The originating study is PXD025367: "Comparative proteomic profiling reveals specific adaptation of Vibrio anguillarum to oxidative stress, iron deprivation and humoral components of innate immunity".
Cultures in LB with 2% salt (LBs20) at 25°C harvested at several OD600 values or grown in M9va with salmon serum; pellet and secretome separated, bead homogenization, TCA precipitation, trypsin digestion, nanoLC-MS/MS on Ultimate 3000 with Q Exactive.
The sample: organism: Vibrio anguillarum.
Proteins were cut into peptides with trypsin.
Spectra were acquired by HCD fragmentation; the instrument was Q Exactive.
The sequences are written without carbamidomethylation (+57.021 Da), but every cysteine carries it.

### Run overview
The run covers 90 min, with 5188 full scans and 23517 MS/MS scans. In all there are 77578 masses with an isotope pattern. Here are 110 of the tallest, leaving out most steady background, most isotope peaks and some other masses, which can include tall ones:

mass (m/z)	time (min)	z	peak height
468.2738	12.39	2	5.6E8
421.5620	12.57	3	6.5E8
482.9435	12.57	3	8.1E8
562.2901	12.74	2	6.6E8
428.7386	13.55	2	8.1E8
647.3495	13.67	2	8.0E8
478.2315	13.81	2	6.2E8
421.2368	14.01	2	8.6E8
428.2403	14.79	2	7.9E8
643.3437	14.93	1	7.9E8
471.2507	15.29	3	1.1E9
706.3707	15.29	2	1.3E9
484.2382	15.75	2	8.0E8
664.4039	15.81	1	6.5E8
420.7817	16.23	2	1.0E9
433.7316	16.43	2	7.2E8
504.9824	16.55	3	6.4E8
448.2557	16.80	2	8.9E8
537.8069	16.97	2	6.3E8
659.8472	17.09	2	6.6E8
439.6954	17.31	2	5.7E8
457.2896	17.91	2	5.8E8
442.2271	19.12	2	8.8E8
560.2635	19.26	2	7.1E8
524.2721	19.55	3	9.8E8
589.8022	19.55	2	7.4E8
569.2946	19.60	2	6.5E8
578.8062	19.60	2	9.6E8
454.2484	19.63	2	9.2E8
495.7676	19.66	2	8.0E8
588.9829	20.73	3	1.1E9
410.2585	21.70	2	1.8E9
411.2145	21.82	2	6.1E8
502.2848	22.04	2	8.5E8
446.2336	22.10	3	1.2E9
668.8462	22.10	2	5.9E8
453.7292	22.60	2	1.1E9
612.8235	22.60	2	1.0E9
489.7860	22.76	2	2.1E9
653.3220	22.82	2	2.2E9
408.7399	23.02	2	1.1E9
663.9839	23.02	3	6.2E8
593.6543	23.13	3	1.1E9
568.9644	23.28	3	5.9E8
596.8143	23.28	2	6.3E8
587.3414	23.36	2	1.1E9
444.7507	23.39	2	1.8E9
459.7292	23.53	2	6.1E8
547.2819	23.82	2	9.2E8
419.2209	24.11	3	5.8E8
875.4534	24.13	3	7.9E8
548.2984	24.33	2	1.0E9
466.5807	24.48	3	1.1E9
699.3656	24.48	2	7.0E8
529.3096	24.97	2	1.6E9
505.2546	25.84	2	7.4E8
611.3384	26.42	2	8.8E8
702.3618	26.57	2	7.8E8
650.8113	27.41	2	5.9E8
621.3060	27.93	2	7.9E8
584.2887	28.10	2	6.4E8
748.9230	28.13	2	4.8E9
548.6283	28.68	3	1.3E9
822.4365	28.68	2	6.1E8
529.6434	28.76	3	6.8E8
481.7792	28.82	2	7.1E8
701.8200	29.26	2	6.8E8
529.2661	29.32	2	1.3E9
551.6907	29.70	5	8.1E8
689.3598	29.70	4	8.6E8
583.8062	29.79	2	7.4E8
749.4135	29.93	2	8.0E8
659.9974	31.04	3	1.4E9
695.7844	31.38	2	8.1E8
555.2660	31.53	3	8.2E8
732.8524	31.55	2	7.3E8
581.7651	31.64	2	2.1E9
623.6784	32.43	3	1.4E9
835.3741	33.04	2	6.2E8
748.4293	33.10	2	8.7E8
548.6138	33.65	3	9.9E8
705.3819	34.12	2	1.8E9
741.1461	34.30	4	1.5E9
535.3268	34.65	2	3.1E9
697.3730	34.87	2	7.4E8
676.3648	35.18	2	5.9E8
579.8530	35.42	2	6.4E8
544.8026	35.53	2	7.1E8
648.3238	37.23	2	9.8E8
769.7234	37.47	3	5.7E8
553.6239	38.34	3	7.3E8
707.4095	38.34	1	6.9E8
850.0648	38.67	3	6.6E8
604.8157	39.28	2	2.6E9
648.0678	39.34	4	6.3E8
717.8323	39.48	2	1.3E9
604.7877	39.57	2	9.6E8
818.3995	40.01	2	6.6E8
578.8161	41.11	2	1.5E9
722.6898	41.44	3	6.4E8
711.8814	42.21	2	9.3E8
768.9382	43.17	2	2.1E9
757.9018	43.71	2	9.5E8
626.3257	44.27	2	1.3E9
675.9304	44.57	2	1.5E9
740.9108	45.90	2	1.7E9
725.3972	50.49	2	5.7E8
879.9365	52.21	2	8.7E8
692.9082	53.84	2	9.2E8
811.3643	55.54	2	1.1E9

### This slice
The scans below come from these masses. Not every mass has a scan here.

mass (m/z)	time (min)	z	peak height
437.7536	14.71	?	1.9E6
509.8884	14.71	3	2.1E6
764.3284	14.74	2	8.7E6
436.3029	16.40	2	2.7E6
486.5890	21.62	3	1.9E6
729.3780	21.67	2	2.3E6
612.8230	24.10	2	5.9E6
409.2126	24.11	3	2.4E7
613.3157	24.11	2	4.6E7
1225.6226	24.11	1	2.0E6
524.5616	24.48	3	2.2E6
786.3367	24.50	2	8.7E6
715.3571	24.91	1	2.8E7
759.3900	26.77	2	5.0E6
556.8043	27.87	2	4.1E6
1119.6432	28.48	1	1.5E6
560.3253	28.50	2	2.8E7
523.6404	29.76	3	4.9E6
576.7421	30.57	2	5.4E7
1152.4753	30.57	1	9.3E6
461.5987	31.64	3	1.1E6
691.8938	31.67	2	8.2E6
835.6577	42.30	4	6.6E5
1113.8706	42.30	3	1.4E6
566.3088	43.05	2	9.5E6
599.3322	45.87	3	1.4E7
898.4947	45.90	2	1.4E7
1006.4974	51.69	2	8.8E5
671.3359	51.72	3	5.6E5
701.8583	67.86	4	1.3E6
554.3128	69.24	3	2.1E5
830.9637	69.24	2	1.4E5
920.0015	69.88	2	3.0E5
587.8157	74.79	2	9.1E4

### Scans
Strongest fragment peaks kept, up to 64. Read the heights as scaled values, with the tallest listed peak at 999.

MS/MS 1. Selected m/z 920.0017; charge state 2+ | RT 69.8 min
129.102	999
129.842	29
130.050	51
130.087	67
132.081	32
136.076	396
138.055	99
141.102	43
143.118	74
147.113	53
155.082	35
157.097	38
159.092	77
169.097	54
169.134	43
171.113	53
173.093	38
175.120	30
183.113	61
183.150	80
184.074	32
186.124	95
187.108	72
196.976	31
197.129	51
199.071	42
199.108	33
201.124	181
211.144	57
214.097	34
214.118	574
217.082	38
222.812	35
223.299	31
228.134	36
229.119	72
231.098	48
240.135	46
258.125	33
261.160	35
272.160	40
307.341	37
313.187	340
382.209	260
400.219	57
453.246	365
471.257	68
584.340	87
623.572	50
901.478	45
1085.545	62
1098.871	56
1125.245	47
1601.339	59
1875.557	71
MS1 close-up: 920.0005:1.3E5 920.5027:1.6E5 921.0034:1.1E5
Peptide: [Carbamyl]-GIVSALAVPLLEEENNK - high
Annotation:
129.102	999	y1-H2O+
129.842	29	none
130.050	51	none
130.087	67	y1-NH3+
132.081	32	none
136.076	396	none
138.055	99	none
141.102	43	none
143.118	74	none
147.113	53	y1+
155.082	35	none
157.097	38	none
159.092	77	none
169.097	54	none
169.134	43	none
171.113	53	none
173.093	38	none
175.120	30	none
183.113	61	none
183.150	80	none
184.074	32	none
186.124	95	a2+
187.108	72	none
196.976	31	none
197.129	51	none
199.071	42	none
199.108	33	none
201.124	181	none
211.144	57	none
214.097	34	none
214.118	574	b2+
217.082	38	none
222.812	35	none
223.299	31	none
228.134	36	none
229.119	72	none
231.098	48	none
240.135	46	none
258.125	33	none
261.160	35	none
272.160	40	internal SAL
307.341	37	none
313.187	340	b3+
382.209	260	b4-H2O+
400.219	57	b4+
453.246	365	b5-H2O+
471.257	68	b5+
584.340	87	b6+
623.572	50	none
901.478	45	none
1085.545	62	y9+
1098.871	56	none
1125.245	47	none
1601.339	59	none
1875.557	71	none

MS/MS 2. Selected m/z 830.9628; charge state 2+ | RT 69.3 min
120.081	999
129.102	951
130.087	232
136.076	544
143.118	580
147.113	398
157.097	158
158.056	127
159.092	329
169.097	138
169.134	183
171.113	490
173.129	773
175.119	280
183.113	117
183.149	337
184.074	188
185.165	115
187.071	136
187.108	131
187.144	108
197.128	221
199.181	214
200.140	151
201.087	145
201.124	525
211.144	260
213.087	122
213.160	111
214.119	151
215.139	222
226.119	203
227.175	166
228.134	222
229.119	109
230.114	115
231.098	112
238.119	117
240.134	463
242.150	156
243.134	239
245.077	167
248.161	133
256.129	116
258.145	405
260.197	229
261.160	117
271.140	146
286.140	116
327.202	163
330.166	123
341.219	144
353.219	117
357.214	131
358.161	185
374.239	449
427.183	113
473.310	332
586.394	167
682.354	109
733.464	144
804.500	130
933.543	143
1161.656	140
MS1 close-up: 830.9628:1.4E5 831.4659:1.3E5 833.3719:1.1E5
Peptide: AVSLEDLEAFLVNLK - very high
Annotation:
120.081	999	Imm-F
129.102	951	y1-H2O+
130.087	232	y1-NH3+
136.076	544	none
143.118	580	a2+
147.113	398	y1+
157.097	158	none
158.056	127	none
159.092	329	none
169.097	138	none
169.134	183	none
171.113	490	b2+
173.129	773	none
175.119	280	none
183.113	117	none
183.149	337	none
184.074	188	none
185.165	115	none
187.071	136	none
187.108	131	none
187.144	108	none
197.128	221	none
199.181	214	none
200.140	151	none
201.087	145	none
201.124	525	none
211.144	260	none
213.087	122	none
213.160	111	none
214.119	151	none
215.139	222	none
226.119	203	none
227.175	166	none
228.134	222	none
229.119	109	none
230.114	115	none
231.098	112	none
238.119	117	none
240.134	463	b3-H2O+
242.150	156	none
243.134	239	none
245.077	167	none
248.161	133	none
256.129	116	none
258.145	405	b3+
260.197	229	y2+
261.160	117	none
271.140	146	none
286.140	116	none
327.202	163	internal LVN
330.166	123	internal SLE
341.219	144	none
353.219	117	b4-H2O+
357.214	131	y3-NH3+
358.161	185	internal LED
374.239	449	y3+
427.183	113	none
473.310	332	y4+
586.394	167	y5+
682.354	109	none
733.464	144	y6+
804.500	130	y7+
933.543	143	y8+
1161.656	140	y10+

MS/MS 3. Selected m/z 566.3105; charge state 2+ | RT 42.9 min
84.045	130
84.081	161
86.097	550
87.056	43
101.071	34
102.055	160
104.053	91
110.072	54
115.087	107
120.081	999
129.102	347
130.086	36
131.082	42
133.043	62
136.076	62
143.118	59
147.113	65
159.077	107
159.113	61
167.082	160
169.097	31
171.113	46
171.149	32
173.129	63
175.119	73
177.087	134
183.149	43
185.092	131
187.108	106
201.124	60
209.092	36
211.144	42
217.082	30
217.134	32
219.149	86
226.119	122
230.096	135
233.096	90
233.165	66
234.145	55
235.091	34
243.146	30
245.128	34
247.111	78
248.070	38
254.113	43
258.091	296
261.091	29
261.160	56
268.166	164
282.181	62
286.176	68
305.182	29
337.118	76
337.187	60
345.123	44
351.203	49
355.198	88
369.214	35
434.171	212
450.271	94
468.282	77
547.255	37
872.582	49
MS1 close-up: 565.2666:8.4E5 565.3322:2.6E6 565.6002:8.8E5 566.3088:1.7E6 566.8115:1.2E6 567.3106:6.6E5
Peptide: VSVVSILPCSA - very high
Annotation:
84.045	130	none
84.081	161	none
86.097	550	Imm-L/I
87.056	43	none
101.071	34	none
102.055	160	none
104.053	91	none
110.072	54	none
115.087	107	none
120.081	999	none
129.102	347	none
130.086	36	none
131.082	42	none
133.043	62	Imm-C(cam)
136.076	62	none
143.118	59	none
147.113	65	none
159.077	107	y2-H2O+
159.113	61	a2+
167.082	160	none
169.097	31	b2-H2O+
171.113	46	none
171.149	32	none
173.129	63	none
175.119	73	none
177.087	134	y2+
183.149	43	none
185.092	131	none
187.108	106	b2+
201.124	60	none
209.092	36	none
211.144	42	none
217.082	30	none
217.134	32	none
219.149	86	none
226.119	122	none
230.096	135	none
233.096	90	none
233.165	66	none
234.145	55	none
235.091	34	none
243.146	30	none
245.128	34	none
247.111	78	none
248.070	38	none
254.113	43	none
258.091	296	none
261.091	29	none
261.160	56	none
268.166	164	b3-H2O+
282.181	62	none
286.176	68	b3+
305.182	29	none
337.118	76	y3+
337.187	60	none
345.123	44	internal PCS
351.203	49	none
355.198	88	none
369.214	35	none
434.171	212	y4+
450.271	94	none
468.282	77	none
547.255	37	y5+
872.582	49	none

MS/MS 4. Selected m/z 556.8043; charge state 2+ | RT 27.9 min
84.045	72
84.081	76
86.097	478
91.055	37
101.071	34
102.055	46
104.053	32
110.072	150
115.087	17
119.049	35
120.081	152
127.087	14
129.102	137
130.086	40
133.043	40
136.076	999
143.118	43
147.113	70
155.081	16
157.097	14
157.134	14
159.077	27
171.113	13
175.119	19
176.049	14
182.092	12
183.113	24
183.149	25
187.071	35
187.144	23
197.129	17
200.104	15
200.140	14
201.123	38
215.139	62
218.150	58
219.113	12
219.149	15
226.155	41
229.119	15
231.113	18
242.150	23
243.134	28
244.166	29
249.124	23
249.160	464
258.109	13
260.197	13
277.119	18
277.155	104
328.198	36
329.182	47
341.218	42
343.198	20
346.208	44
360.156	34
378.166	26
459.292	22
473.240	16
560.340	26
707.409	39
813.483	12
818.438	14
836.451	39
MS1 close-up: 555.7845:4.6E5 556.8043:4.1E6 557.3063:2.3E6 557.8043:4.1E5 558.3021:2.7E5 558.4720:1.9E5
Peptide: YLEFTLQAK - very high
Annotation:
84.045	72	Imm-E-H2O
84.081	76	Imm-K-NH3
86.097	478	Imm-L/I
91.055	37	none
101.071	34	Imm-Q
102.055	46	Imm-E
104.053	32	none
110.072	150	none
115.087	17	none
119.049	35	none
120.081	152	Imm-F
127.087	14	none
129.102	137	y1-H2O+
130.086	40	y1-NH3+
133.043	40	none
136.076	999	Imm-Y
143.118	43	none
147.113	70	y1+
155.081	16	none
157.097	14	none
157.134	14	none
159.077	27	none
171.113	13	none
175.119	19	none
176.049	14	none
182.092	12	none
183.113	24	none
183.149	25	none
187.071	35	none
187.144	23	internal TL-CO
197.129	17	internal TL-H2O
200.104	15	internal QA
200.140	14	y2-H2O+
201.123	38	y2-NH3+
215.139	62	internal TL
218.150	58	y2+
219.113	12	none
219.149	15	none
226.155	41	none
229.119	15	none
231.113	18	internal FT-H2O
242.150	23	internal LQ
243.134	28	internal LE
244.166	29	none
249.124	23	internal FT
249.160	464	a2+
258.109	13	none
260.197	13	none
277.119	18	internal EF
277.155	104	b2+
328.198	36	y3-H2O+
329.182	47	y3-NH3+
341.218	42	none
343.198	20	internal TLQ
346.208	44	y3+
360.156	34	internal EFT-H2O
378.166	26	internal EFT
459.292	22	y4+
473.240	16	none
560.340	26	y5+
707.409	39	y6+
813.483	12	none
818.438	14	y7-H2O+
836.451	39	y7+

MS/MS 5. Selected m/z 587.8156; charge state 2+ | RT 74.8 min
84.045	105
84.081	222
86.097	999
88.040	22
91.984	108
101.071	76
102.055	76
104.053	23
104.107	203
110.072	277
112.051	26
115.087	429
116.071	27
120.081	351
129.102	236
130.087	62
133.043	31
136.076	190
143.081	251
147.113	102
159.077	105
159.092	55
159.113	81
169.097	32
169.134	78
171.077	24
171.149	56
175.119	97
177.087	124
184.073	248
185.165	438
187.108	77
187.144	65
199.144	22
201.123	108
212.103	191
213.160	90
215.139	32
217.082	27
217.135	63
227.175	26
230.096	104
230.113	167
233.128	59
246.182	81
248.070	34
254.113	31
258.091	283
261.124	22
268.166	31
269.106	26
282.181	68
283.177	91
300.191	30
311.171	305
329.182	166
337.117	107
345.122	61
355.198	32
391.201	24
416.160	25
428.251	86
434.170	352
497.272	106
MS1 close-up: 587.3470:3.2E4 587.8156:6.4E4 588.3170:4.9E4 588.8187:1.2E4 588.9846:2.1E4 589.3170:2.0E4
Relative to scan 3, this peptide measures about 43.01 Da heavier. The peaks in common include that scan's y2+, y3+ and y4+. Moved by the same mass: scan 3's b2+ to 230.113, b3+ to 329.182.
Peptide: [Carbamyl]-VSVVSILPCSA - high
Annotation:
84.045	105	none
84.081	222	none
86.097	999	Imm-L/I
88.040	22	none
91.984	108	none
101.071	76	none
102.055	76	none
104.053	23	none
104.107	203	none
110.072	277	none
112.051	26	none
115.087	429	a1+
116.071	27	none
120.081	351	none
129.102	236	none
130.087	62	none
133.043	31	Imm-C(cam)
136.076	190	none
143.081	251	b1+
147.113	102	none
159.077	105	y2-H2O+
159.092	55	none
159.113	81	internal SV-CO
169.097	32	internal SV-H2O
169.134	78	none
171.077	24	none
171.149	56	internal VV-CO
175.119	97	none
177.087	124	y2+
184.073	248	none
185.165	438	none
187.108	77	internal SV
187.144	65	none
199.144	22	internal VV
201.123	108	internal SI
212.103	191	b2-H2O+
213.160	90	none
215.139	32	none
217.082	27	none
217.135	63	none
227.175	26	internal IL
230.096	104	internal PC-CO
230.113	167	b2+
233.128	59	none
246.182	81	none
248.070	34	internal CS
254.113	31	none
258.091	283	internal PC
261.124	22	none
268.166	31	none
269.106	26	none
282.181	68	internal VSI-H2O
283.177	91	none
300.191	30	internal VSI
311.171	305	b3-H2O+
329.182	166	b3+
337.117	107	y3+
345.122	61	internal PCS
355.198	32	none
391.201	24	none
416.160	25	y4-H2O+
428.251	86	b4+
434.170	352	y4+
497.272	106	b5-H2O+

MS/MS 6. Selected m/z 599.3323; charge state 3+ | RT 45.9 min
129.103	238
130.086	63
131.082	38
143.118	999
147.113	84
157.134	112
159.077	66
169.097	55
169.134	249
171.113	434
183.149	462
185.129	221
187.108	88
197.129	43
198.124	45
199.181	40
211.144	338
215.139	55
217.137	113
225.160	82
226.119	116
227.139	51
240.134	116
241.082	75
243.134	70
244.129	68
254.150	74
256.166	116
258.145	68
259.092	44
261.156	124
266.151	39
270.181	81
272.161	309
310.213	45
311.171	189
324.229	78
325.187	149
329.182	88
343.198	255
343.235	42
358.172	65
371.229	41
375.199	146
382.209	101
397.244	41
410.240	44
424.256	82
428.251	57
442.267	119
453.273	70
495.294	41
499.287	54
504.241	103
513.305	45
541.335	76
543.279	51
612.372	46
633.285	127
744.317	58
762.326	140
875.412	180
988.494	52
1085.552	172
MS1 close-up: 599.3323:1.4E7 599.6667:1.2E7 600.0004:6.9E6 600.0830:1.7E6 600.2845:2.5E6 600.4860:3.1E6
Relative to scan 1, this peptide measures about 43.01 Da lighter. Recurring here: scan 1's y1+ and y9+. Moved by the same mass: that scan's b3+ to 270.181, b5+ to 428.251, b6+ to 541.335.
Peptide: GIVSALAVPLLEEENNK - very high
Annotation:
129.103	238	y1-H2O+
130.086	63	y1-NH3+
131.082	38	y2++
143.118	999	a2+
147.113	84	y1+
157.134	112	internal AL-CO
159.077	66	internal SA
169.097	55	internal VS-H2O
169.134	249	internal VP-CO
171.113	434	b2+
183.149	462	internal PL-CO
185.129	221	internal AL
187.108	88	internal VS
197.129	43	internal VP
198.124	45	none
199.181	40	none
211.144	338	internal PL
215.139	55	internal LE-CO
217.137	113	none
225.160	82	none
226.119	116	none
227.139	51	none
240.134	116	internal VSA-H2O
241.082	75	internal EE-H2O
243.134	70	internal LE
244.129	68	y2-NH3+
254.150	74	internal SAL-H2O
256.166	116	internal ALA
258.145	68	internal VSA
259.092	44	internal EE
261.156	124	y2+
266.151	39	none
270.181	81	b3+
272.161	309	internal SAL
310.213	45	internal VPL
311.171	189	none
324.229	78	internal PLL
325.187	149	none
329.182	88	none
343.198	255	internal SALA
343.235	42	none
358.172	65	y3-NH3+
371.229	41	internal IVSA
375.199	146	y3+
382.209	101	none
397.244	41	none
410.240	44	b5-H2O+
424.256	82	none
428.251	57	b5+
442.267	119	none
453.273	70	internal PLLE
495.294	41	none
499.287	54	none
504.241	103	y4+
513.305	45	none
541.335	76	b6+
543.279	51	y9++
612.372	46	b7+
633.285	127	y5+
744.317	58	y6-H2O+
762.326	140	y6+
875.412	180	y7+
988.494	52	y8+
1085.552	172	y9+

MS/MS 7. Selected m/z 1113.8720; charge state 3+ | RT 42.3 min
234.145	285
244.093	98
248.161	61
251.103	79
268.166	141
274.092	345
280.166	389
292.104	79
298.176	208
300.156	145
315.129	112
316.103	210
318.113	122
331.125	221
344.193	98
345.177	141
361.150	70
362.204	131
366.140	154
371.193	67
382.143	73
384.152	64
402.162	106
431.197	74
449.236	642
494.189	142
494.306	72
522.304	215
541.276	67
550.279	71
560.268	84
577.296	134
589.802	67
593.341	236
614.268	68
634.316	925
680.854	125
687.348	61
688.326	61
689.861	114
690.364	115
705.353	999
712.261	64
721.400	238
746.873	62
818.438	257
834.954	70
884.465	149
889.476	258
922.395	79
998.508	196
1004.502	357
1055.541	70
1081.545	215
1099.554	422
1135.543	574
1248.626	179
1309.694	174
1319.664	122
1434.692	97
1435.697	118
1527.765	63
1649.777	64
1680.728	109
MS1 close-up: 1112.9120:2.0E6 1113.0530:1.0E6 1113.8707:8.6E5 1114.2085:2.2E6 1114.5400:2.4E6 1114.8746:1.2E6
Peptide: ATIVHAQYNTPISMYSQDAIMDAIAGQSQSK - very high
Annotation:
234.145	285	y2+
244.093	98	internal QD
248.161	61	none
251.103	79	internal YS
268.166	141	b3-H2O+
274.092	345	none
280.166	389	internal PIS-H2O
292.104	79	none
298.176	208	internal PIS
300.156	145	internal DAI
315.129	112	internal QDA
316.103	210	none
318.113	122	internal MDA
331.125	221	internal SQD
344.193	98	y3-H2O+
345.177	141	y3-NH3+
361.150	70	none
362.204	131	y3+
366.140	154	none
371.193	67	internal DAIA
382.143	73	internal SMY
384.152	64	none
402.162	106	internal SQDA
431.197	74	internal DAIM
449.236	642	y4+
494.189	142	internal YSQD
494.306	72	a5+
522.304	215	b5+
541.276	67	b10-H2O++
550.279	71	b10++
560.268	84	y5-NH3+
577.296	134	y5+
589.802	67	b11-H2O++
593.341	236	b6+
614.268	68	none
634.316	925	y6+
680.854	125	none
687.348	61	y7-H2O+
688.326	61	y7-NH3+
689.861	114	b13-H2O++
690.364	115	b13-H2O++ isotope
705.353	999	y7+
712.261	64	none
721.400	238	b7+
746.873	62	none
818.438	257	y8+
834.954	70	none
884.465	149	b8+
889.476	258	y9+
922.395	79	none
998.508	196	b9+
1004.502	357	y10+
1055.541	70	none
1081.545	215	b10-H2O+
1099.554	422	b10+
1135.543	574	y11+
1248.626	179	y12+
1309.694	174	b12+
1319.664	122	y13+
1434.692	97	y14+
1435.697	118	y14+ isotope
1527.765	63	b14+
1649.777	64	y16+
1680.728	109	none

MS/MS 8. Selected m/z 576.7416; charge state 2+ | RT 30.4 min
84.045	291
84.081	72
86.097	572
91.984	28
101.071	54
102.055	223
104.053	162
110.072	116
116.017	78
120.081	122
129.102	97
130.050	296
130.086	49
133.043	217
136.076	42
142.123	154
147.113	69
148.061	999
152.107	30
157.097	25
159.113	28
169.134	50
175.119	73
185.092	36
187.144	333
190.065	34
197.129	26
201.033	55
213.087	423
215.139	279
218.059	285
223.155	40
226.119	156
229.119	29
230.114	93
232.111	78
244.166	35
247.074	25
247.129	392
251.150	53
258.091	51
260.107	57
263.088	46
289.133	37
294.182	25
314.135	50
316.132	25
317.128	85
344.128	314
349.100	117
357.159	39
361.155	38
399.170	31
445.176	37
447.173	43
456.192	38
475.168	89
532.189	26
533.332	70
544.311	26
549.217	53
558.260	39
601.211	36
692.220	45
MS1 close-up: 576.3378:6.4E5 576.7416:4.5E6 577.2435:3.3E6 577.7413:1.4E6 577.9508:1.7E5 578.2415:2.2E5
Peptide: ITPDMMGCVE - high
Annotation:
84.045	291	Imm-E-H2O
84.081	72	none
86.097	572	Imm-L/I
91.984	28	none
101.071	54	none
102.055	223	Imm-E
104.053	162	Imm-M
110.072	116	none
116.017	78	none
120.081	122	none
129.102	97	none
130.050	296	y1-H2O+
130.086	49	none
133.043	217	Imm-C(cam)
136.076	42	none
142.123	154	none
147.113	69	none
148.061	999	y1+
152.107	30	none
157.097	25	none
159.113	28	none
169.134	50	none
175.119	73	none
185.092	36	internal PD-CO
187.144	333	a2+
190.065	34	internal GC-CO
197.129	26	b2-H2O+
201.033	55	none
213.087	423	internal PD
215.139	279	b2+
218.059	285	internal GC
223.155	40	none
226.119	156	none
229.119	29	y2-H2O+
230.114	93	none
232.111	78	internal CV-CO
244.166	35	none
247.074	25	internal DM
247.129	392	y2+
251.150	53	none
258.091	51	none
260.107	57	internal CV
263.088	46	internal MM
289.133	37	none
294.182	25	b3-H2O+
314.135	50	internal TPD
316.132	25	none
317.128	85	internal GCV
344.128	314	internal PDM
349.100	117	internal MGC
357.159	39	none
361.155	38	none
399.170	31	none
445.176	37	internal TPDM
447.173	43	none
456.192	38	none
475.168	89	internal PDMM
532.189	26	internal PDMMG
533.332	70	none
544.311	26	none
549.217	53	none
558.260	39	b5+
601.211	36	none
692.220	45	internal PDMMGC

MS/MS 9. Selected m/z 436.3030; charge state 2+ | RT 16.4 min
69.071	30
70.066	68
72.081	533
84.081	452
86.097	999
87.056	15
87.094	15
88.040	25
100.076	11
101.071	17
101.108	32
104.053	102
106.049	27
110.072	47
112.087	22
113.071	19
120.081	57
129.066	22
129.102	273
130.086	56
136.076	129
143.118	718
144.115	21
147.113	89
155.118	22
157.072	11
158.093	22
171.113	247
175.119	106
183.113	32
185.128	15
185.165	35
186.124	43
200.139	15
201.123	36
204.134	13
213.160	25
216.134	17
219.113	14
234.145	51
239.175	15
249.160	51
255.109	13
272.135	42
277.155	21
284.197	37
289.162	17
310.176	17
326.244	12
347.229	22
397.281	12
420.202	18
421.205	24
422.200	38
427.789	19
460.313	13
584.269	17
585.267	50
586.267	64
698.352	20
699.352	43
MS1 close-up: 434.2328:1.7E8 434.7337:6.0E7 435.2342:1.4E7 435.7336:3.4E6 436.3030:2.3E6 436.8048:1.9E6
Peptide: KALVILSK - high
Annotation:
69.071	30	none
70.066	68	none
72.081	533	Imm-V
84.081	452	Imm-K-NH3
86.097	999	Imm-L/I
87.056	15	none
87.094	15	none
88.040	25	none
100.076	11	none
101.071	17	none
101.108	32	a1+
104.053	102	none
106.049	27	none
110.072	47	none
112.087	22	none
113.071	19	none
120.081	57	none
129.066	22	none
129.102	273	y1-H2O+
130.086	56	y1-NH3+
136.076	129	none
143.118	718	none
144.115	21	none
147.113	89	y1+
155.118	22	none
157.072	11	none
158.093	22	none
171.113	247	none
175.119	106	none
183.113	32	b2-NH3+
185.128	15	none
185.165	35	none
186.124	43	none
200.139	15	b2+
201.123	36	none
204.134	13	none
213.160	25	none
216.134	17	y2-H2O+
219.113	14	none
234.145	51	y2+
239.175	15	none
249.160	51	none
255.109	13	none
272.135	42	none
277.155	21	none
284.197	37	internal ALV
289.162	17	none
310.176	17	none
326.244	12	internal LVI
347.229	22	y3+
397.281	12	internal ALVI
420.202	18	none
421.205	24	none
422.200	38	none
427.789	19	p-NH3++
460.313	13	y4+
584.269	17	none
585.267	50	none
586.267	64	none
698.352	20	none
699.352	43	none

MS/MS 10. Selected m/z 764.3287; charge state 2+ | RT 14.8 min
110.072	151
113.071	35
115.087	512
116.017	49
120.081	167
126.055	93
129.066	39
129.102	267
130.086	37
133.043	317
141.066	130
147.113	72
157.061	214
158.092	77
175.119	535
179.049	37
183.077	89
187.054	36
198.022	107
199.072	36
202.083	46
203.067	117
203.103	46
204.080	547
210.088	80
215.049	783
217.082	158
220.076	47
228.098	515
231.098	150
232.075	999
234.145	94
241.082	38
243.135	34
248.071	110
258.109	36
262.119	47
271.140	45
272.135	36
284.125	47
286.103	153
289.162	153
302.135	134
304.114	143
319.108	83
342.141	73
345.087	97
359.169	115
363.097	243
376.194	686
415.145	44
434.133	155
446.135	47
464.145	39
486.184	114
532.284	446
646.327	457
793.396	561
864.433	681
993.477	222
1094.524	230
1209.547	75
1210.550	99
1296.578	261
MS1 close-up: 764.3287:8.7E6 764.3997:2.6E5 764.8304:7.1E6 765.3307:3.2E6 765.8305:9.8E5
Peptide: ACSDTEAFNGVSNR - very high
Annotation:
110.072	151	none
113.071	35	none
115.087	512	none
116.017	49	none
120.081	167	Imm-F
126.055	93	none
129.066	39	none
129.102	267	none
130.086	37	none
133.043	317	Imm-C(cam)
141.066	130	none
147.113	72	none
157.061	214	none
158.092	77	y1-NH3+
175.119	535	y1+
179.049	37	none
183.077	89	none
187.054	36	none
198.022	107	none
199.072	36	internal DT-H2O
202.083	46	internal SN
203.067	117	internal SD
203.103	46	internal TE-CO
204.080	547	a2+
210.088	80	none
215.049	783	none
217.082	158	internal DT
220.076	47	internal CS-CO
228.098	515	none
231.098	150	internal TE
232.075	999	b2+
234.145	94	none
241.082	38	none
243.135	34	none
248.071	110	internal CS
258.109	36	none
262.119	47	internal FN
271.140	45	internal NGV
272.135	36	y2-NH3+
284.125	47	internal TEA-H2O
286.103	153	internal SDT-H2O
289.162	153	y2+
302.135	134	internal TEA
304.114	143	internal SDT
319.108	83	b3+
342.141	73	none
345.087	97	internal CSD-H2O
359.169	115	y3-NH3+
363.097	243	internal CSD
376.194	686	y3+
415.145	44	none
434.133	155	b4+
446.135	47	none
464.145	39	internal CSDT
486.184	114	none
532.284	446	y5+
646.327	457	y6+
793.396	561	y7+
864.433	681	y8+
993.477	222	y9+
1094.524	230	y10+
1209.547	75	y11+
1210.550	99	y11+ isotope
1296.578	261	y12+

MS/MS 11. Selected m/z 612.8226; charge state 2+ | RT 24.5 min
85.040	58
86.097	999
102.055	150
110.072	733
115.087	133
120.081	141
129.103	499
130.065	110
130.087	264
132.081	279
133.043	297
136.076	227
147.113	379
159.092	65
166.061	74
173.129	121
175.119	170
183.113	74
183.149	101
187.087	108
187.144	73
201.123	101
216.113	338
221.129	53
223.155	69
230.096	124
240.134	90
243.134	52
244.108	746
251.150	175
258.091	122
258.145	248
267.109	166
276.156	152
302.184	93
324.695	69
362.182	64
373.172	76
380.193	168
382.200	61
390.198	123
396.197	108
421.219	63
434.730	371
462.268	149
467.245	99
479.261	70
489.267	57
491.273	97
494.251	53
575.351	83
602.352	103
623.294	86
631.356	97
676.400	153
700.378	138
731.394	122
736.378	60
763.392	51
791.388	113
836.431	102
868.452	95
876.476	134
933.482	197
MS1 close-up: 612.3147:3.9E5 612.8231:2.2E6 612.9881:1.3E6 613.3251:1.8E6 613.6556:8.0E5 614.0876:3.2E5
Peptide: GWLHELVNEK - very high
Annotation:
85.040	58	none
86.097	999	Imm-L/I
102.055	150	Imm-E
110.072	733	Imm-H
115.087	133	none
120.081	141	none
129.103	499	y1-H2O+
130.065	110	none
130.087	264	y1-NH3+
132.081	279	none
133.043	297	none
136.076	227	none
147.113	379	y1+
159.092	65	Imm-W
166.061	74	none
173.129	121	none
175.119	170	none
183.113	74	none
183.149	101	none
187.087	108	none
187.144	73	none
201.123	101	none
216.113	338	a2+
221.129	53	none
223.155	69	internal LH-CO
230.096	124	none
240.134	90	none
243.134	52	internal EL
244.108	746	b2+
251.150	175	internal LH
258.091	122	none
258.145	248	y2-H2O+
267.109	166	internal HE
276.156	152	y2+
302.184	93	none
324.695	69	none
362.182	64	internal LHE-H2O
373.172	76	y3-NH3+
380.193	168	internal LHE
382.200	61	none
390.198	123	y3+
396.197	108	none
421.219	63	none
434.730	371	y7++
462.268	149	none
467.245	99	none
479.261	70	internal HELV
489.267	57	y4+
491.273	97	y8++
494.251	53	b4+
575.351	83	none
602.352	103	y5+
623.294	86	b5+
631.356	97	none
676.400	153	none
700.378	138	none
731.394	122	y6+
736.378	60	b6+
763.392	51	none
791.388	113	none
836.431	102	none
868.452	95	y7+
876.476	134	none
933.482	197	none

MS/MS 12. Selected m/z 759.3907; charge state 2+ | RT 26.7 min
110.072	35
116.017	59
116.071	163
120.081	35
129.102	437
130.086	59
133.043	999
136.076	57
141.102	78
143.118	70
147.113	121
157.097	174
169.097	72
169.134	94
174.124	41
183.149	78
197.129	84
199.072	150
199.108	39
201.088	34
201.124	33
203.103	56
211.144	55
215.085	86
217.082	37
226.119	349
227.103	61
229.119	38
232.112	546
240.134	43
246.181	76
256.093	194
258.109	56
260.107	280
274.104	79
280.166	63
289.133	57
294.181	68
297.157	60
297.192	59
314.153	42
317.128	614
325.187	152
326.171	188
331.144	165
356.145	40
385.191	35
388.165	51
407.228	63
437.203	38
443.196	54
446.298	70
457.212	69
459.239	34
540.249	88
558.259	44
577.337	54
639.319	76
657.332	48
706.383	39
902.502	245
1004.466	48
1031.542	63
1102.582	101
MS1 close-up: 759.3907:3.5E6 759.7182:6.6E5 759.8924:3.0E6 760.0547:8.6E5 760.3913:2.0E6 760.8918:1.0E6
Peptide: GVCVAEPVEMTVVK - very high
Annotation:
110.072	35	none
116.017	59	none
116.071	163	none
120.081	35	none
129.102	437	a2+
130.086	59	y1-NH3+
133.043	999	Imm-C(cam)
136.076	57	none
141.102	78	none
143.118	70	none
147.113	121	y1+
157.097	174	b2+
169.097	72	none
169.134	94	none
174.124	41	none
183.149	78	none
197.129	84	none
199.072	150	none
199.108	39	none
201.088	34	none
201.124	33	none
203.103	56	none
211.144	55	none
215.085	86	none
217.082	37	none
226.119	349	none
227.103	61	none
229.119	38	none
232.112	546	none
240.134	43	none
246.181	76	y2+
256.093	194	none
258.109	56	none
260.107	280	none
274.104	79	none
280.166	63	none
289.133	57	a3+
294.181	68	none
297.157	60	none
297.192	59	none
314.153	42	none
317.128	614	b3+
325.187	152	none
326.171	188	internal EPV
331.144	165	internal CVA
356.145	40	none
385.191	35	none
388.165	51	none
407.228	63	none
437.203	38	none
443.196	54	none
446.298	70	y4+
457.212	69	internal PVEM
459.239	34	none
540.249	88	none
558.259	44	internal PVEMT
577.337	54	y5+
639.319	76	none
657.332	48	internal PVEMTV
706.383	39	y6+
902.502	245	y8+
1004.466	48	none
1031.542	63	y9+
1102.582	101	y10+

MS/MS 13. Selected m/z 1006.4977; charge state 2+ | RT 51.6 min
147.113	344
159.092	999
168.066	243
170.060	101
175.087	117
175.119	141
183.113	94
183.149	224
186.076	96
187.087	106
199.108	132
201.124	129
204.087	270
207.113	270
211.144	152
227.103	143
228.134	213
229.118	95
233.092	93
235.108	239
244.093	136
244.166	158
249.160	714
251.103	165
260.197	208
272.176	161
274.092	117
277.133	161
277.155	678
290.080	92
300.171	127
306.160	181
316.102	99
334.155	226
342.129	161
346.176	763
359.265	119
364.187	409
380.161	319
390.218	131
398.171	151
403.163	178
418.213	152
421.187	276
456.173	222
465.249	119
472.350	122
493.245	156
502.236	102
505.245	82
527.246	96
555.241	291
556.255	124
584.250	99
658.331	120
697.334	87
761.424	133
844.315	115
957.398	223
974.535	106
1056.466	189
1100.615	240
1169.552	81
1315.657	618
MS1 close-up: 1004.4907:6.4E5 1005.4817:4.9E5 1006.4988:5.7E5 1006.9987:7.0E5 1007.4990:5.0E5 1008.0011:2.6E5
Peptide: IYSFWPEDNVCELVIK - very high
Annotation:
147.113	344	y1+
159.092	999	Imm-W
168.066	243	none
170.060	101	none
175.087	117	none
175.119	141	none
183.113	94	none
183.149	224	none
186.076	96	none
187.087	106	none
199.108	132	internal PE-CO
201.124	129	none
204.087	270	none
207.113	270	internal SF-CO
211.144	152	none
227.103	143	internal PE
228.134	213	none
229.118	95	none
233.092	93	internal YS-H2O
235.108	239	internal SF
244.093	136	none
244.166	158	none
249.160	714	a2+
251.103	165	internal YS
260.197	208	y2+
272.176	161	none
274.092	117	none
277.133	161	none
277.155	678	b2+
290.080	92	internal CE
300.171	127	none
306.160	181	internal FW-CO
316.102	99	none
334.155	226	internal FW
342.129	161	internal PED
346.176	763	b3-H2O+
359.265	119	y3+
364.187	409	b3+
380.161	319	internal YSF-H2O
390.218	131	none
398.171	151	internal YSF
403.163	178	internal CEL
418.213	152	none
421.187	276	internal SFW
456.173	222	internal PEDN
465.249	119	none
472.350	122	y4+
493.245	156	b4-H2O+
502.236	102	internal VCEL
505.245	82	none
527.246	96	none
555.241	291	internal PEDNV
556.255	124	none
584.250	99	internal YSFW
658.331	120	y11++
697.334	87	b5+
761.424	133	y6+
844.315	115	none
957.398	223	none
974.535	106	y8+
1056.466	189	none
1100.615	240	none
1169.552	81	none
1315.657	618	y11+

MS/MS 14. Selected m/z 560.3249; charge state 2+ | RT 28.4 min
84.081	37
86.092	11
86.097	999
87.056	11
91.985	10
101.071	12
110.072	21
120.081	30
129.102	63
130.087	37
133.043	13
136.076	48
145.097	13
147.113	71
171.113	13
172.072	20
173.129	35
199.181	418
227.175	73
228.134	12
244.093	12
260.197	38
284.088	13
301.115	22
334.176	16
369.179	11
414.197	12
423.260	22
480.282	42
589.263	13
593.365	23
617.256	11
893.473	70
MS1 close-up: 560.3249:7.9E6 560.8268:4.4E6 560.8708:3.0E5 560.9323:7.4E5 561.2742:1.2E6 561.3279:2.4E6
Peptide: LLGNELGYLK - very high
Annotation:
84.081	37	Imm-K-NH3
86.092	11	none
86.097	999	Imm-L/I
87.056	11	Imm-N
91.985	10	none
101.071	12	none
110.072	21	none
120.081	30	none
129.102	63	y1-H2O+
130.087	37	y1-NH3+
133.043	13	none
136.076	48	Imm-Y
145.097	13	none
147.113	71	y1+
171.113	13	internal LG
172.072	20	internal GN
173.129	35	none
199.181	418	a2+
227.175	73	b2+
228.134	12	none
244.093	12	internal NE
260.197	38	y2+
284.088	13	none
301.115	22	internal GNE
334.176	16	internal LGY
369.179	11	none
414.197	12	internal LGNE
423.260	22	y3+
480.282	42	y4+
589.263	13	none
593.365	23	y5+
617.256	11	none
893.473	70	y8+

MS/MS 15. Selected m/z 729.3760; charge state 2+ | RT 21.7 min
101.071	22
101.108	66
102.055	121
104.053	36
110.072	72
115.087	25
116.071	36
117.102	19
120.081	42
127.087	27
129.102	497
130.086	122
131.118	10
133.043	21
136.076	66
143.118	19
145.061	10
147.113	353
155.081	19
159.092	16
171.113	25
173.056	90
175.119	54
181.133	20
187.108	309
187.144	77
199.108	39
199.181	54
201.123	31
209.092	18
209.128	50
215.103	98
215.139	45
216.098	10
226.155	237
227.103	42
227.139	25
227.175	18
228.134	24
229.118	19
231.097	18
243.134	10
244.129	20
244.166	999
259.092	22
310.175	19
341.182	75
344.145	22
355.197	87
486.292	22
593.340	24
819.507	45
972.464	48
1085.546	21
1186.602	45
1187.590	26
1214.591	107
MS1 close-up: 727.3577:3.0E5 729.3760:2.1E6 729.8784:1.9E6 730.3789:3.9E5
Peptide: DVEELRTQ[Deamidated]LEPK - high
Annotation:
101.071	22	none
101.108	66	Imm-K
102.055	121	Imm-E
104.053	36	none
110.072	72	none
115.087	25	none
116.071	36	none
117.102	19	none
120.081	42	none
127.087	27	none
129.102	497	y1-H2O+
130.086	122	y1-NH3+
131.118	10	none
133.043	21	none
136.076	66	none
143.118	19	none
145.061	10	none
147.113	353	y1+
155.081	19	none
159.092	16	none
171.113	25	none
173.056	90	none
175.119	54	none
181.133	20	none
187.108	309	a2+
187.144	77	none
199.108	39	internal EP-CO
199.181	54	none
201.123	31	internal VE-CO
209.092	18	internal EP-H2O
209.128	50	none
215.103	98	b2+
215.139	45	internal EL-CO
216.098	10	none
226.155	237	y2-H2O+
227.103	42	internal EP
227.139	25	y2-NH3+
227.175	18	none
228.134	24	none
229.118	19	internal VE
231.097	18	internal TQ[Deamidated]
243.134	10	internal EL
244.129	20	none
244.166	999	y2+
259.092	22	internal EE
310.175	19	none
341.182	75	none
344.145	22	b3+
355.197	87	y3-H2O+
486.292	22	y4+
593.340	24	none
819.507	45	none
972.464	48	b8+
1085.546	21	b9+
1186.602	45	a10+
1187.590	26	none
1214.591	107	b10+

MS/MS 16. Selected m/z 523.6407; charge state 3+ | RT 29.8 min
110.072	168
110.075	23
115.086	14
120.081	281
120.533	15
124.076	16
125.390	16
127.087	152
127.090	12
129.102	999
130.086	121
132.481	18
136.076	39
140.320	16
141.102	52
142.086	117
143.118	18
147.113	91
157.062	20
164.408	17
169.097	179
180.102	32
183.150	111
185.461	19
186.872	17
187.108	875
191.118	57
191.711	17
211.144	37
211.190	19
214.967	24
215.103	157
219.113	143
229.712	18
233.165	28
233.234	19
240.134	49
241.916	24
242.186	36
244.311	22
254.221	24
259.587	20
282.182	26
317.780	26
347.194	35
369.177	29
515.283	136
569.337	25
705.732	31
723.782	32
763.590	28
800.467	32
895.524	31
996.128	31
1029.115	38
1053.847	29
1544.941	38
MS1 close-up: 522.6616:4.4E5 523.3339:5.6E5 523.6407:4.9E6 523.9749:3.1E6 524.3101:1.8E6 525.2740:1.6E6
Peptide: DVAFIKPLAVPAAEK - moderate
Annotation:
110.072	168	none
110.075	23	none
115.086	14	none
120.081	281	Imm-F
120.533	15	none
124.076	16	none
125.390	16	none
127.087	152	none
127.090	12	none
129.102	999	y1-H2O+
130.086	121	y1-NH3+
132.481	18	none
136.076	39	none
140.320	16	none
141.102	52	none
142.086	117	none
143.118	18	none
147.113	91	y1+
157.062	20	none
164.408	17	none
169.097	179	none
180.102	32	none
183.150	111	none
185.461	19	none
186.872	17	none
187.108	875	a2+
191.118	57	none
191.711	17	none
211.144	37	none
211.190	19	none
214.967	24	none
215.103	157	b2+
219.113	143	none
229.712	18	none
233.165	28	none
233.234	19	none
240.134	49	internal PAA
241.916	24	none
242.186	36	none
244.311	22	none
254.221	24	none
259.587	20	none
282.182	26	internal PLA
317.780	26	none
347.194	35	y3+
369.177	29	internal PAAE
515.283	136	y5+
569.337	25	none
705.732	31	none
723.782	32	none
763.590	28	none
800.467	32	none
895.524	31	y9+
996.128	31	none
1029.115	38	none
1053.847	29	none
1544.941	38	none

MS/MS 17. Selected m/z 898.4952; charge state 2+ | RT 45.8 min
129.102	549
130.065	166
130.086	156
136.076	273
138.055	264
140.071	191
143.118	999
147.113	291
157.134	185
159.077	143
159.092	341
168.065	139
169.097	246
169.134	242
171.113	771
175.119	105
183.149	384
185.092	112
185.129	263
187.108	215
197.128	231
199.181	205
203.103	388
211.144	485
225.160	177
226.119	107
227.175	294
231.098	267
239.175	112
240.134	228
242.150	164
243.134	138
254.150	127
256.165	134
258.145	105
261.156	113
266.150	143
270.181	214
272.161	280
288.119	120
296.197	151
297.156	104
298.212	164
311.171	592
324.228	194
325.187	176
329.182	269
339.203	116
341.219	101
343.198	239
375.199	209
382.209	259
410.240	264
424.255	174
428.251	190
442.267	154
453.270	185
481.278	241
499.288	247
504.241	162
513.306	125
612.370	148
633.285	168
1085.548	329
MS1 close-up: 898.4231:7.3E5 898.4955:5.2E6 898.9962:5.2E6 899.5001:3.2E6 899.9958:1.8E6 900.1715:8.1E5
The same neutral mass as scan 6, at another charge and at about the same time. Recurring here: scan 6's b5+, b7+, y1+, y2+, y3+, y4+, y5+ and y9+.
Peptide: GIVSALAVPLLEEENNK - high
Annotation:
129.102	549	y1-H2O+
130.065	166	none
130.086	156	y1-NH3+
136.076	273	none
138.055	264	none
140.071	191	none
143.118	999	a2+
147.113	291	y1+
157.134	185	none
159.077	143	none
159.092	341	none
168.065	139	none
169.097	246	none
169.134	242	none
171.113	771	b2+
175.119	105	none
183.149	384	none
185.092	112	none
185.129	263	none
187.108	215	none
197.128	231	none
199.181	205	none
203.103	388	none
211.144	485	none
225.160	177	none
226.119	107	none
227.175	294	none
231.098	267	none
239.175	112	none
240.134	228	internal VSA-H2O
242.150	164	none
243.134	138	none
254.150	127	internal SAL-H2O
256.165	134	internal ALA
258.145	105	internal VSA
261.156	113	y2+
266.150	143	none
270.181	214	b3+
272.161	280	internal SAL
288.119	120	none
296.197	151	none
297.156	104	none
298.212	164	none
311.171	592	none
324.228	194	internal PLL
325.187	176	none
329.182	269	none
339.203	116	b4-H2O+
341.219	101	none
343.198	239	internal SALA
375.199	209	y3+
382.209	259	none
410.240	264	b5-H2O+
424.255	174	none
428.251	190	b5+
442.267	154	none
453.270	185	internal PLLE
481.278	241	none
499.288	247	none
504.241	162	y4+
513.306	125	none
612.370	148	b7+
633.285	168	y5+
1085.548	329	y9+

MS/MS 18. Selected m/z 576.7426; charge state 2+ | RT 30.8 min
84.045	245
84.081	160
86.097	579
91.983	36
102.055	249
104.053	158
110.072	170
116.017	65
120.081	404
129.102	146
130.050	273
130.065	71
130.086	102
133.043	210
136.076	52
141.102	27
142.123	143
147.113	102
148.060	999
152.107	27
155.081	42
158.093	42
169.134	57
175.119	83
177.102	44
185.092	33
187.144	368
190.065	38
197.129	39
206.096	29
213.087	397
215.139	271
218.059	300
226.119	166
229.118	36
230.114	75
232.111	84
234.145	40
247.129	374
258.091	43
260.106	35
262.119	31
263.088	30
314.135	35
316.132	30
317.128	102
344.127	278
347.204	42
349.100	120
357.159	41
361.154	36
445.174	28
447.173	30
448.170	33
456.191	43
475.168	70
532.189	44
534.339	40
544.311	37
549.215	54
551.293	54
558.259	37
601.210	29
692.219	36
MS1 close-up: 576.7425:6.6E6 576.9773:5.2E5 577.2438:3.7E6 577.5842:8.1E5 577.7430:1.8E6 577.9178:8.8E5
The same precursor as scan 8 and at about the same time. Shared peaks include that scan's b2+, b5+, y1+ and y2+.
Peptide: ITPDMMGCVE - high
Annotation:
84.045	245	Imm-E-H2O
84.081	160	none
86.097	579	Imm-L/I
91.983	36	none
102.055	249	Imm-E
104.053	158	Imm-M
110.072	170	none
116.017	65	none
120.081	404	none
129.102	146	none
130.050	273	y1-H2O+
130.065	71	none
130.086	102	none
133.043	210	Imm-C(cam)
136.076	52	none
141.102	27	none
142.123	143	none
147.113	102	none
148.060	999	y1+
152.107	27	none
155.081	42	none
158.093	42	none
169.134	57	none
175.119	83	none
177.102	44	none
185.092	33	none
187.144	368	a2+
190.065	38	none
197.129	39	b2-H2O+
206.096	29	none
213.087	397	none
215.139	271	b2+
218.059	300	none
226.119	166	none
229.118	36	y2-H2O+
230.114	75	none
232.111	84	none
234.145	40	none
247.129	374	y2+
258.091	43	none
260.106	35	none
262.119	31	none
263.088	30	none
314.135	35	internal TPD
316.132	30	none
317.128	102	internal GCV
344.127	278	internal PDM
347.204	42	none
349.100	120	internal MGC
357.159	41	none
361.154	36	none
445.174	28	internal TPDM
447.173	30	none
448.170	33	internal MGCV
456.191	43	none
475.168	70	internal PDMM
532.189	44	internal PDMMG
534.339	40	none
544.311	37	none
549.215	54	none
551.293	54	none
558.259	37	b5+
601.210	29	none
692.219	36	internal PDMMGC

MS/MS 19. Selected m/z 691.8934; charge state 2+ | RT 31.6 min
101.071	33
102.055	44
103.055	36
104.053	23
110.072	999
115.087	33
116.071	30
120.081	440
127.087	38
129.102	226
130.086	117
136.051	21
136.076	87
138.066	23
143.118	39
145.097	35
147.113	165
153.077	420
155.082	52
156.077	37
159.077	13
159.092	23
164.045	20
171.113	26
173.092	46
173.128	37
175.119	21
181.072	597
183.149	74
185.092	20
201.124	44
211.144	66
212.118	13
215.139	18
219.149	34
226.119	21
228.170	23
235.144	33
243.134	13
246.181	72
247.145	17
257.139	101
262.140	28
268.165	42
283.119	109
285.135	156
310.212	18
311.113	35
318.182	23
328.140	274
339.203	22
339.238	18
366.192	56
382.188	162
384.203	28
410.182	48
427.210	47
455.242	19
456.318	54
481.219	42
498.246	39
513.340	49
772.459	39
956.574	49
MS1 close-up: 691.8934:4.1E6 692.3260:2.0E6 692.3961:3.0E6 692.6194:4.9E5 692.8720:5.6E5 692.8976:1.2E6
Peptide: [Carbamyl]-HFVALSTAGPLVK - high
Annotation:
101.071	33	none
102.055	44	none
103.055	36	none
104.053	23	none
110.072	999	Imm-H
115.087	33	none
116.071	30	none
120.081	440	Imm-F
127.087	38	internal GP-CO
129.102	226	y1-H2O+
130.086	117	y1-NH3+
136.051	21	none
136.076	87	none
138.066	23	none
143.118	39	internal VA-CO
145.097	35	internal TA-CO
147.113	165	y1+
153.077	420	a1+
155.082	52	internal GP
156.077	37	none
159.077	13	none
159.092	23	none
164.045	20	none
171.113	26	internal VA
173.092	46	internal TA
173.128	37	internal LS-CO
175.119	21	none
181.072	597	b1+
183.149	74	internal PL-CO
185.092	20	none
201.124	44	internal LS
211.144	66	internal PL
212.118	13	none
215.139	18	none
219.149	34	internal FV-CO
226.119	21	internal AGP
228.170	23	y2-H2O+
235.144	33	none
243.134	13	none
246.181	72	y2+
247.145	17	internal FV
257.139	101	none
262.140	28	none
268.165	42	internal GPL
283.119	109	none
285.135	156	none
310.212	18	internal PLV
311.113	35	none
318.182	23	internal FVA
328.140	274	b2+
339.203	22	internal AGPL
339.238	18	none
366.192	56	none
382.188	162	none
384.203	28	none
410.182	48	none
427.210	47	b3+
455.242	19	none
456.318	54	y4+
481.219	42	none
498.246	39	b4+
513.340	49	y5+
772.459	39	y8+
956.574	49	y10+

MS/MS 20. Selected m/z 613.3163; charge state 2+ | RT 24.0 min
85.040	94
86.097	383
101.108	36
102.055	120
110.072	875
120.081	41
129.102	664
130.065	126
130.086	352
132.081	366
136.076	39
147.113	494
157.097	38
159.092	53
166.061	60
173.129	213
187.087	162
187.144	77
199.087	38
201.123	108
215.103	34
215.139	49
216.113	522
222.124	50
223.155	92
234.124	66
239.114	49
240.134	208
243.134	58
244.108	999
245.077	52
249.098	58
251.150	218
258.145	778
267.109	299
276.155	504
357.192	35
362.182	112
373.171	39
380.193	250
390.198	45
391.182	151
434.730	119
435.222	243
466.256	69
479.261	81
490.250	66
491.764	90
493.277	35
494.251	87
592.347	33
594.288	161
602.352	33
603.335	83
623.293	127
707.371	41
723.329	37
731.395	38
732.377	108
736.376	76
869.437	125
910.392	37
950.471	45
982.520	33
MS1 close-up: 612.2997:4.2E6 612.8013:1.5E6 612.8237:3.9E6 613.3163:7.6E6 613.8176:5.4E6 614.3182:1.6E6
Compared with scan 11, this peptide measures about 0.99 Da heavier. Recurring here: that scan's b2+, b4+, b5+, b6+, y1+ and y2+. Moved by the same mass: that scan's y3+ to 391.182, y4+ to 490.250, y5+ to 603.335, y6+ to 732.377, y7+ to 869.437.
Peptide: GWLHELVN[Deamidated]EK - very high
Annotation:
85.040	94	none
86.097	383	Imm-L/I
101.108	36	Imm-K
102.055	120	Imm-E
110.072	875	Imm-H
120.081	41	none
129.102	664	y1-H2O+
130.065	126	none
130.086	352	y1-NH3+
132.081	366	none
136.076	39	none
147.113	494	y1+
157.097	38	none
159.092	53	Imm-W
166.061	60	none
173.129	213	none
187.087	162	none
187.144	77	none
199.087	38	none
201.123	108	none
215.103	34	internal VN[Deamidated]
215.139	49	internal EL-CO
216.113	522	a2+
222.124	50	none
223.155	92	internal LH-CO
234.124	66	none
239.114	49	internal HE-CO
240.134	208	none
243.134	58	internal EL
244.108	999	b2+
245.077	52	internal N[Deamidated]E
249.098	58	internal HE-H2O
251.150	218	internal LH
258.145	778	y2-H2O+
267.109	299	internal HE
276.155	504	y2+
357.192	35	b3+
362.182	112	internal LHE-H2O
373.171	39	y3-H2O+
380.193	250	internal LHE
390.198	45	none
391.182	151	y3+
434.730	119	none
435.222	243	y7++
466.256	69	a4+
479.261	81	internal HELV
490.250	66	y4+
491.764	90	y8++
493.277	35	internal LHEL
494.251	87	b4+
592.347	33	none
594.288	161	none
602.352	33	none
603.335	83	y5+
623.293	127	b5+
707.371	41	none
723.329	37	none
731.395	38	none
732.377	108	y6+
736.376	76	b6+
869.437	125	y7+
910.392	37	none
950.471	45	b8+
982.520	33	y8+

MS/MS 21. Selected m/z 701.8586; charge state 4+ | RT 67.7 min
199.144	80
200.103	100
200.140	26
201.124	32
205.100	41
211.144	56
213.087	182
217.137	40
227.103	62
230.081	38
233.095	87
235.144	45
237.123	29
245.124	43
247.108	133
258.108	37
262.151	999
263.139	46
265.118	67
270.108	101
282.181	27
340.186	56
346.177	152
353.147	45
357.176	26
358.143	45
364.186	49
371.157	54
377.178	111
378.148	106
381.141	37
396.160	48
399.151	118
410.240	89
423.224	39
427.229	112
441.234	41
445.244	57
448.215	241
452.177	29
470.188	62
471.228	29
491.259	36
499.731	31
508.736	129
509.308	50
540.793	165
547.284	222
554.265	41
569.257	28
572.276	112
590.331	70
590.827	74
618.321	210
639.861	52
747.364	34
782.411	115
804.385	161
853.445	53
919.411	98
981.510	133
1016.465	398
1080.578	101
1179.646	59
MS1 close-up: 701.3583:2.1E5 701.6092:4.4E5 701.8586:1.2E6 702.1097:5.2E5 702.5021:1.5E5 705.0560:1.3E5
Peptide: MPELTPFAQVVVYTVLPDGEAVADSR - high
Annotation:
199.144	80	internal VV
200.103	100	internal AQ
200.140	26	none
201.124	32	internal TV
205.100	41	none
211.144	56	internal LP
213.087	182	internal PD
217.137	40	none
227.103	62	internal PE
230.081	38	none
233.095	87	none
235.144	45	internal VY-CO
237.123	29	internal YT-CO
245.124	43	y2-NH3+
247.108	133	internal YT-H2O
258.108	37	internal GEA
262.151	999	y2+
263.139	46	internal VY
265.118	67	internal YT
270.108	101	internal PDG
282.181	27	none
340.186	56	internal PEL
346.177	152	internal TPF
353.147	45	none
357.176	26	internal GEAV
358.143	45	b3+
364.186	49	internal VYT
371.157	54	none
377.178	111	y3+
378.148	106	none
381.141	37	none
396.160	48	none
399.151	118	internal PDGE
410.240	89	none
423.224	39	none
427.229	112	none
441.234	41	internal PELT
445.244	57	none
448.215	241	y4+
452.177	29	none
470.188	62	internal PDGEA
471.228	29	b4+
491.259	36	none
499.731	31	y10-H2O++
508.736	129	y10++
509.308	50	none
540.793	165	none
547.284	222	y5+
554.265	41	b5-H2O+
569.257	28	internal PDGEAV
572.276	112	b5+
590.331	70	none
590.827	74	none
618.321	210	y6+
639.861	52	none
747.364	34	y7+
782.411	115	none
804.385	161	y8+
853.445	53	none
919.411	98	y9+
981.510	133	none
1016.465	398	y10+
1080.578	101	none
1179.646	59	none

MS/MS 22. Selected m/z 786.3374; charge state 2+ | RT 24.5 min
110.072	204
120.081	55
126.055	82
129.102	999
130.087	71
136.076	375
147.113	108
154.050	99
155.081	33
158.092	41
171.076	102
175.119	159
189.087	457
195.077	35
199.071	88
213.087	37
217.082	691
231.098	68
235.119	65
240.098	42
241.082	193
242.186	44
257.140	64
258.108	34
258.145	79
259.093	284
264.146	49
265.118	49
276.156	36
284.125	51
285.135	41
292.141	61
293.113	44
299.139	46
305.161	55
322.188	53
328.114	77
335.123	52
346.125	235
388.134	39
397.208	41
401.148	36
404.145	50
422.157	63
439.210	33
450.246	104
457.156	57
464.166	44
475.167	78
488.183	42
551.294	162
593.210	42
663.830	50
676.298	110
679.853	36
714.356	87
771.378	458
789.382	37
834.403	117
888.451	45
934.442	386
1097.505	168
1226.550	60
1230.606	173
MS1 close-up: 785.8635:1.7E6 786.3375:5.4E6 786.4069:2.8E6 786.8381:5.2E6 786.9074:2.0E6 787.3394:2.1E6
Peptide: SEEQ[Deamidated]YYGYTGAFR - very high
Annotation:
110.072	204	none
120.081	55	Imm-F
126.055	82	none
129.102	999	none
130.087	71	none
136.076	375	Imm-Y
147.113	108	none
154.050	99	none
155.081	33	none
158.092	41	y1-NH3+
171.076	102	none
175.119	159	y1+
189.087	457	a2+
195.077	35	none
199.071	88	b2-H2O+
213.087	37	none
217.082	691	b2+
231.098	68	internal EE-CO
235.119	65	none
240.098	42	none
241.082	193	internal EE-H2O
242.186	44	none
257.140	64	none
258.108	34	none
258.145	79	none
259.093	284	internal EE
264.146	49	none
265.118	49	internal YT
276.156	36	none
284.125	51	none
285.135	41	none
292.141	61	none
293.113	44	internal Q[Deamidated]Y
299.139	46	none
305.161	55	y2-NH3+
322.188	53	y2+
328.114	77	b3-H2O+
335.123	52	none
346.125	235	b3+
388.134	39	internal EEQ[Deamidated]
397.208	41	none
401.148	36	none
404.145	50	internal EQ[Deamidated]Y-H2O
422.157	63	internal EQ[Deamidated]Y
439.210	33	none
450.246	104	y4+
457.156	57	b4-H2O+
464.166	44	none
475.167	78	b4+
488.183	42	none
551.294	162	y5+
593.210	42	none
663.830	50	none
676.298	110	none
679.853	36	none
714.356	87	y6+
771.378	458	y7+
789.382	37	none
834.403	117	none
888.451	45	none
934.442	386	y8+
1097.505	168	y9+
1226.550	60	y10+
1230.606	173	none

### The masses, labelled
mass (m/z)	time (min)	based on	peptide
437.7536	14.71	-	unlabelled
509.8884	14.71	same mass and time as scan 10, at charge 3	ACSDTEAFNGVSNR
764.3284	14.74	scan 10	ACSDTEAFNGVSNR
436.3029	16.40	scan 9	KALVILSK
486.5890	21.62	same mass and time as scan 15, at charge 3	DVEELRTQ[Deamidated]LEPK
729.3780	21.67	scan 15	DVEELRTQ[Deamidated]LEPK
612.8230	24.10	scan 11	GWLHELVNEK
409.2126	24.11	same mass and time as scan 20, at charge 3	GWLHELVN[Deamidated]EK
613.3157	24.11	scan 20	GWLHELVN[Deamidated]EK
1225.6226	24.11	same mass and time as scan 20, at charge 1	GWLHELVN[Deamidated]EK
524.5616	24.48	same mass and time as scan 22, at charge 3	SEEQ[Deamidated]YYGYTGAFR
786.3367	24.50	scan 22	SEEQ[Deamidated]YYGYTGAFR
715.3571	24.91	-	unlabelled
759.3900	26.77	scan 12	GVCVAEPVEMTVVK
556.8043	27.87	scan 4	YLEFTLQAK
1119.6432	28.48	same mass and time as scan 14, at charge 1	LLGNELGYLK
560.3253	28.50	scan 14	LLGNELGYLK
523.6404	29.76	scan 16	DVAFIKPLAVPAAEK (uncertain)
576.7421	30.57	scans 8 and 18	ITPDMMGCVE
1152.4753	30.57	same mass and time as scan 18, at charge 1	ITPDMMGCVE
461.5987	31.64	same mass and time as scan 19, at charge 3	[Carbamyl]-HFVALSTAGPLVK
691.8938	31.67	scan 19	[Carbamyl]-HFVALSTAGPLVK
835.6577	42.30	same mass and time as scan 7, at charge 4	ATIVHAQYNTPISMYSQDAIMDAIAGQSQSK
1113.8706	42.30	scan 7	ATIVHAQYNTPISMYSQDAIMDAIAGQSQSK
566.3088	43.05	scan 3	VSVVSILPCSA
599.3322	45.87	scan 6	GIVSALAVPLLEEENNK
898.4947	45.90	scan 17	GIVSALAVPLLEEENNK
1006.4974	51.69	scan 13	IYSFWPEDNVCELVIK
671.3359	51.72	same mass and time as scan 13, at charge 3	IYSFWPEDNVCELVIK
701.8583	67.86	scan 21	MPELTPFAQVVVYTVLPDGEAVADSR
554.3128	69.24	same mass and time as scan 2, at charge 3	AVSLEDLEAFLVNLK
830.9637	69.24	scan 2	AVSLEDLEAFLVNLK
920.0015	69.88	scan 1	[Carbamyl]-GIVSALAVPLLEEENNK
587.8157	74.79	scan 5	[Carbamyl]-VSVVSILPCSA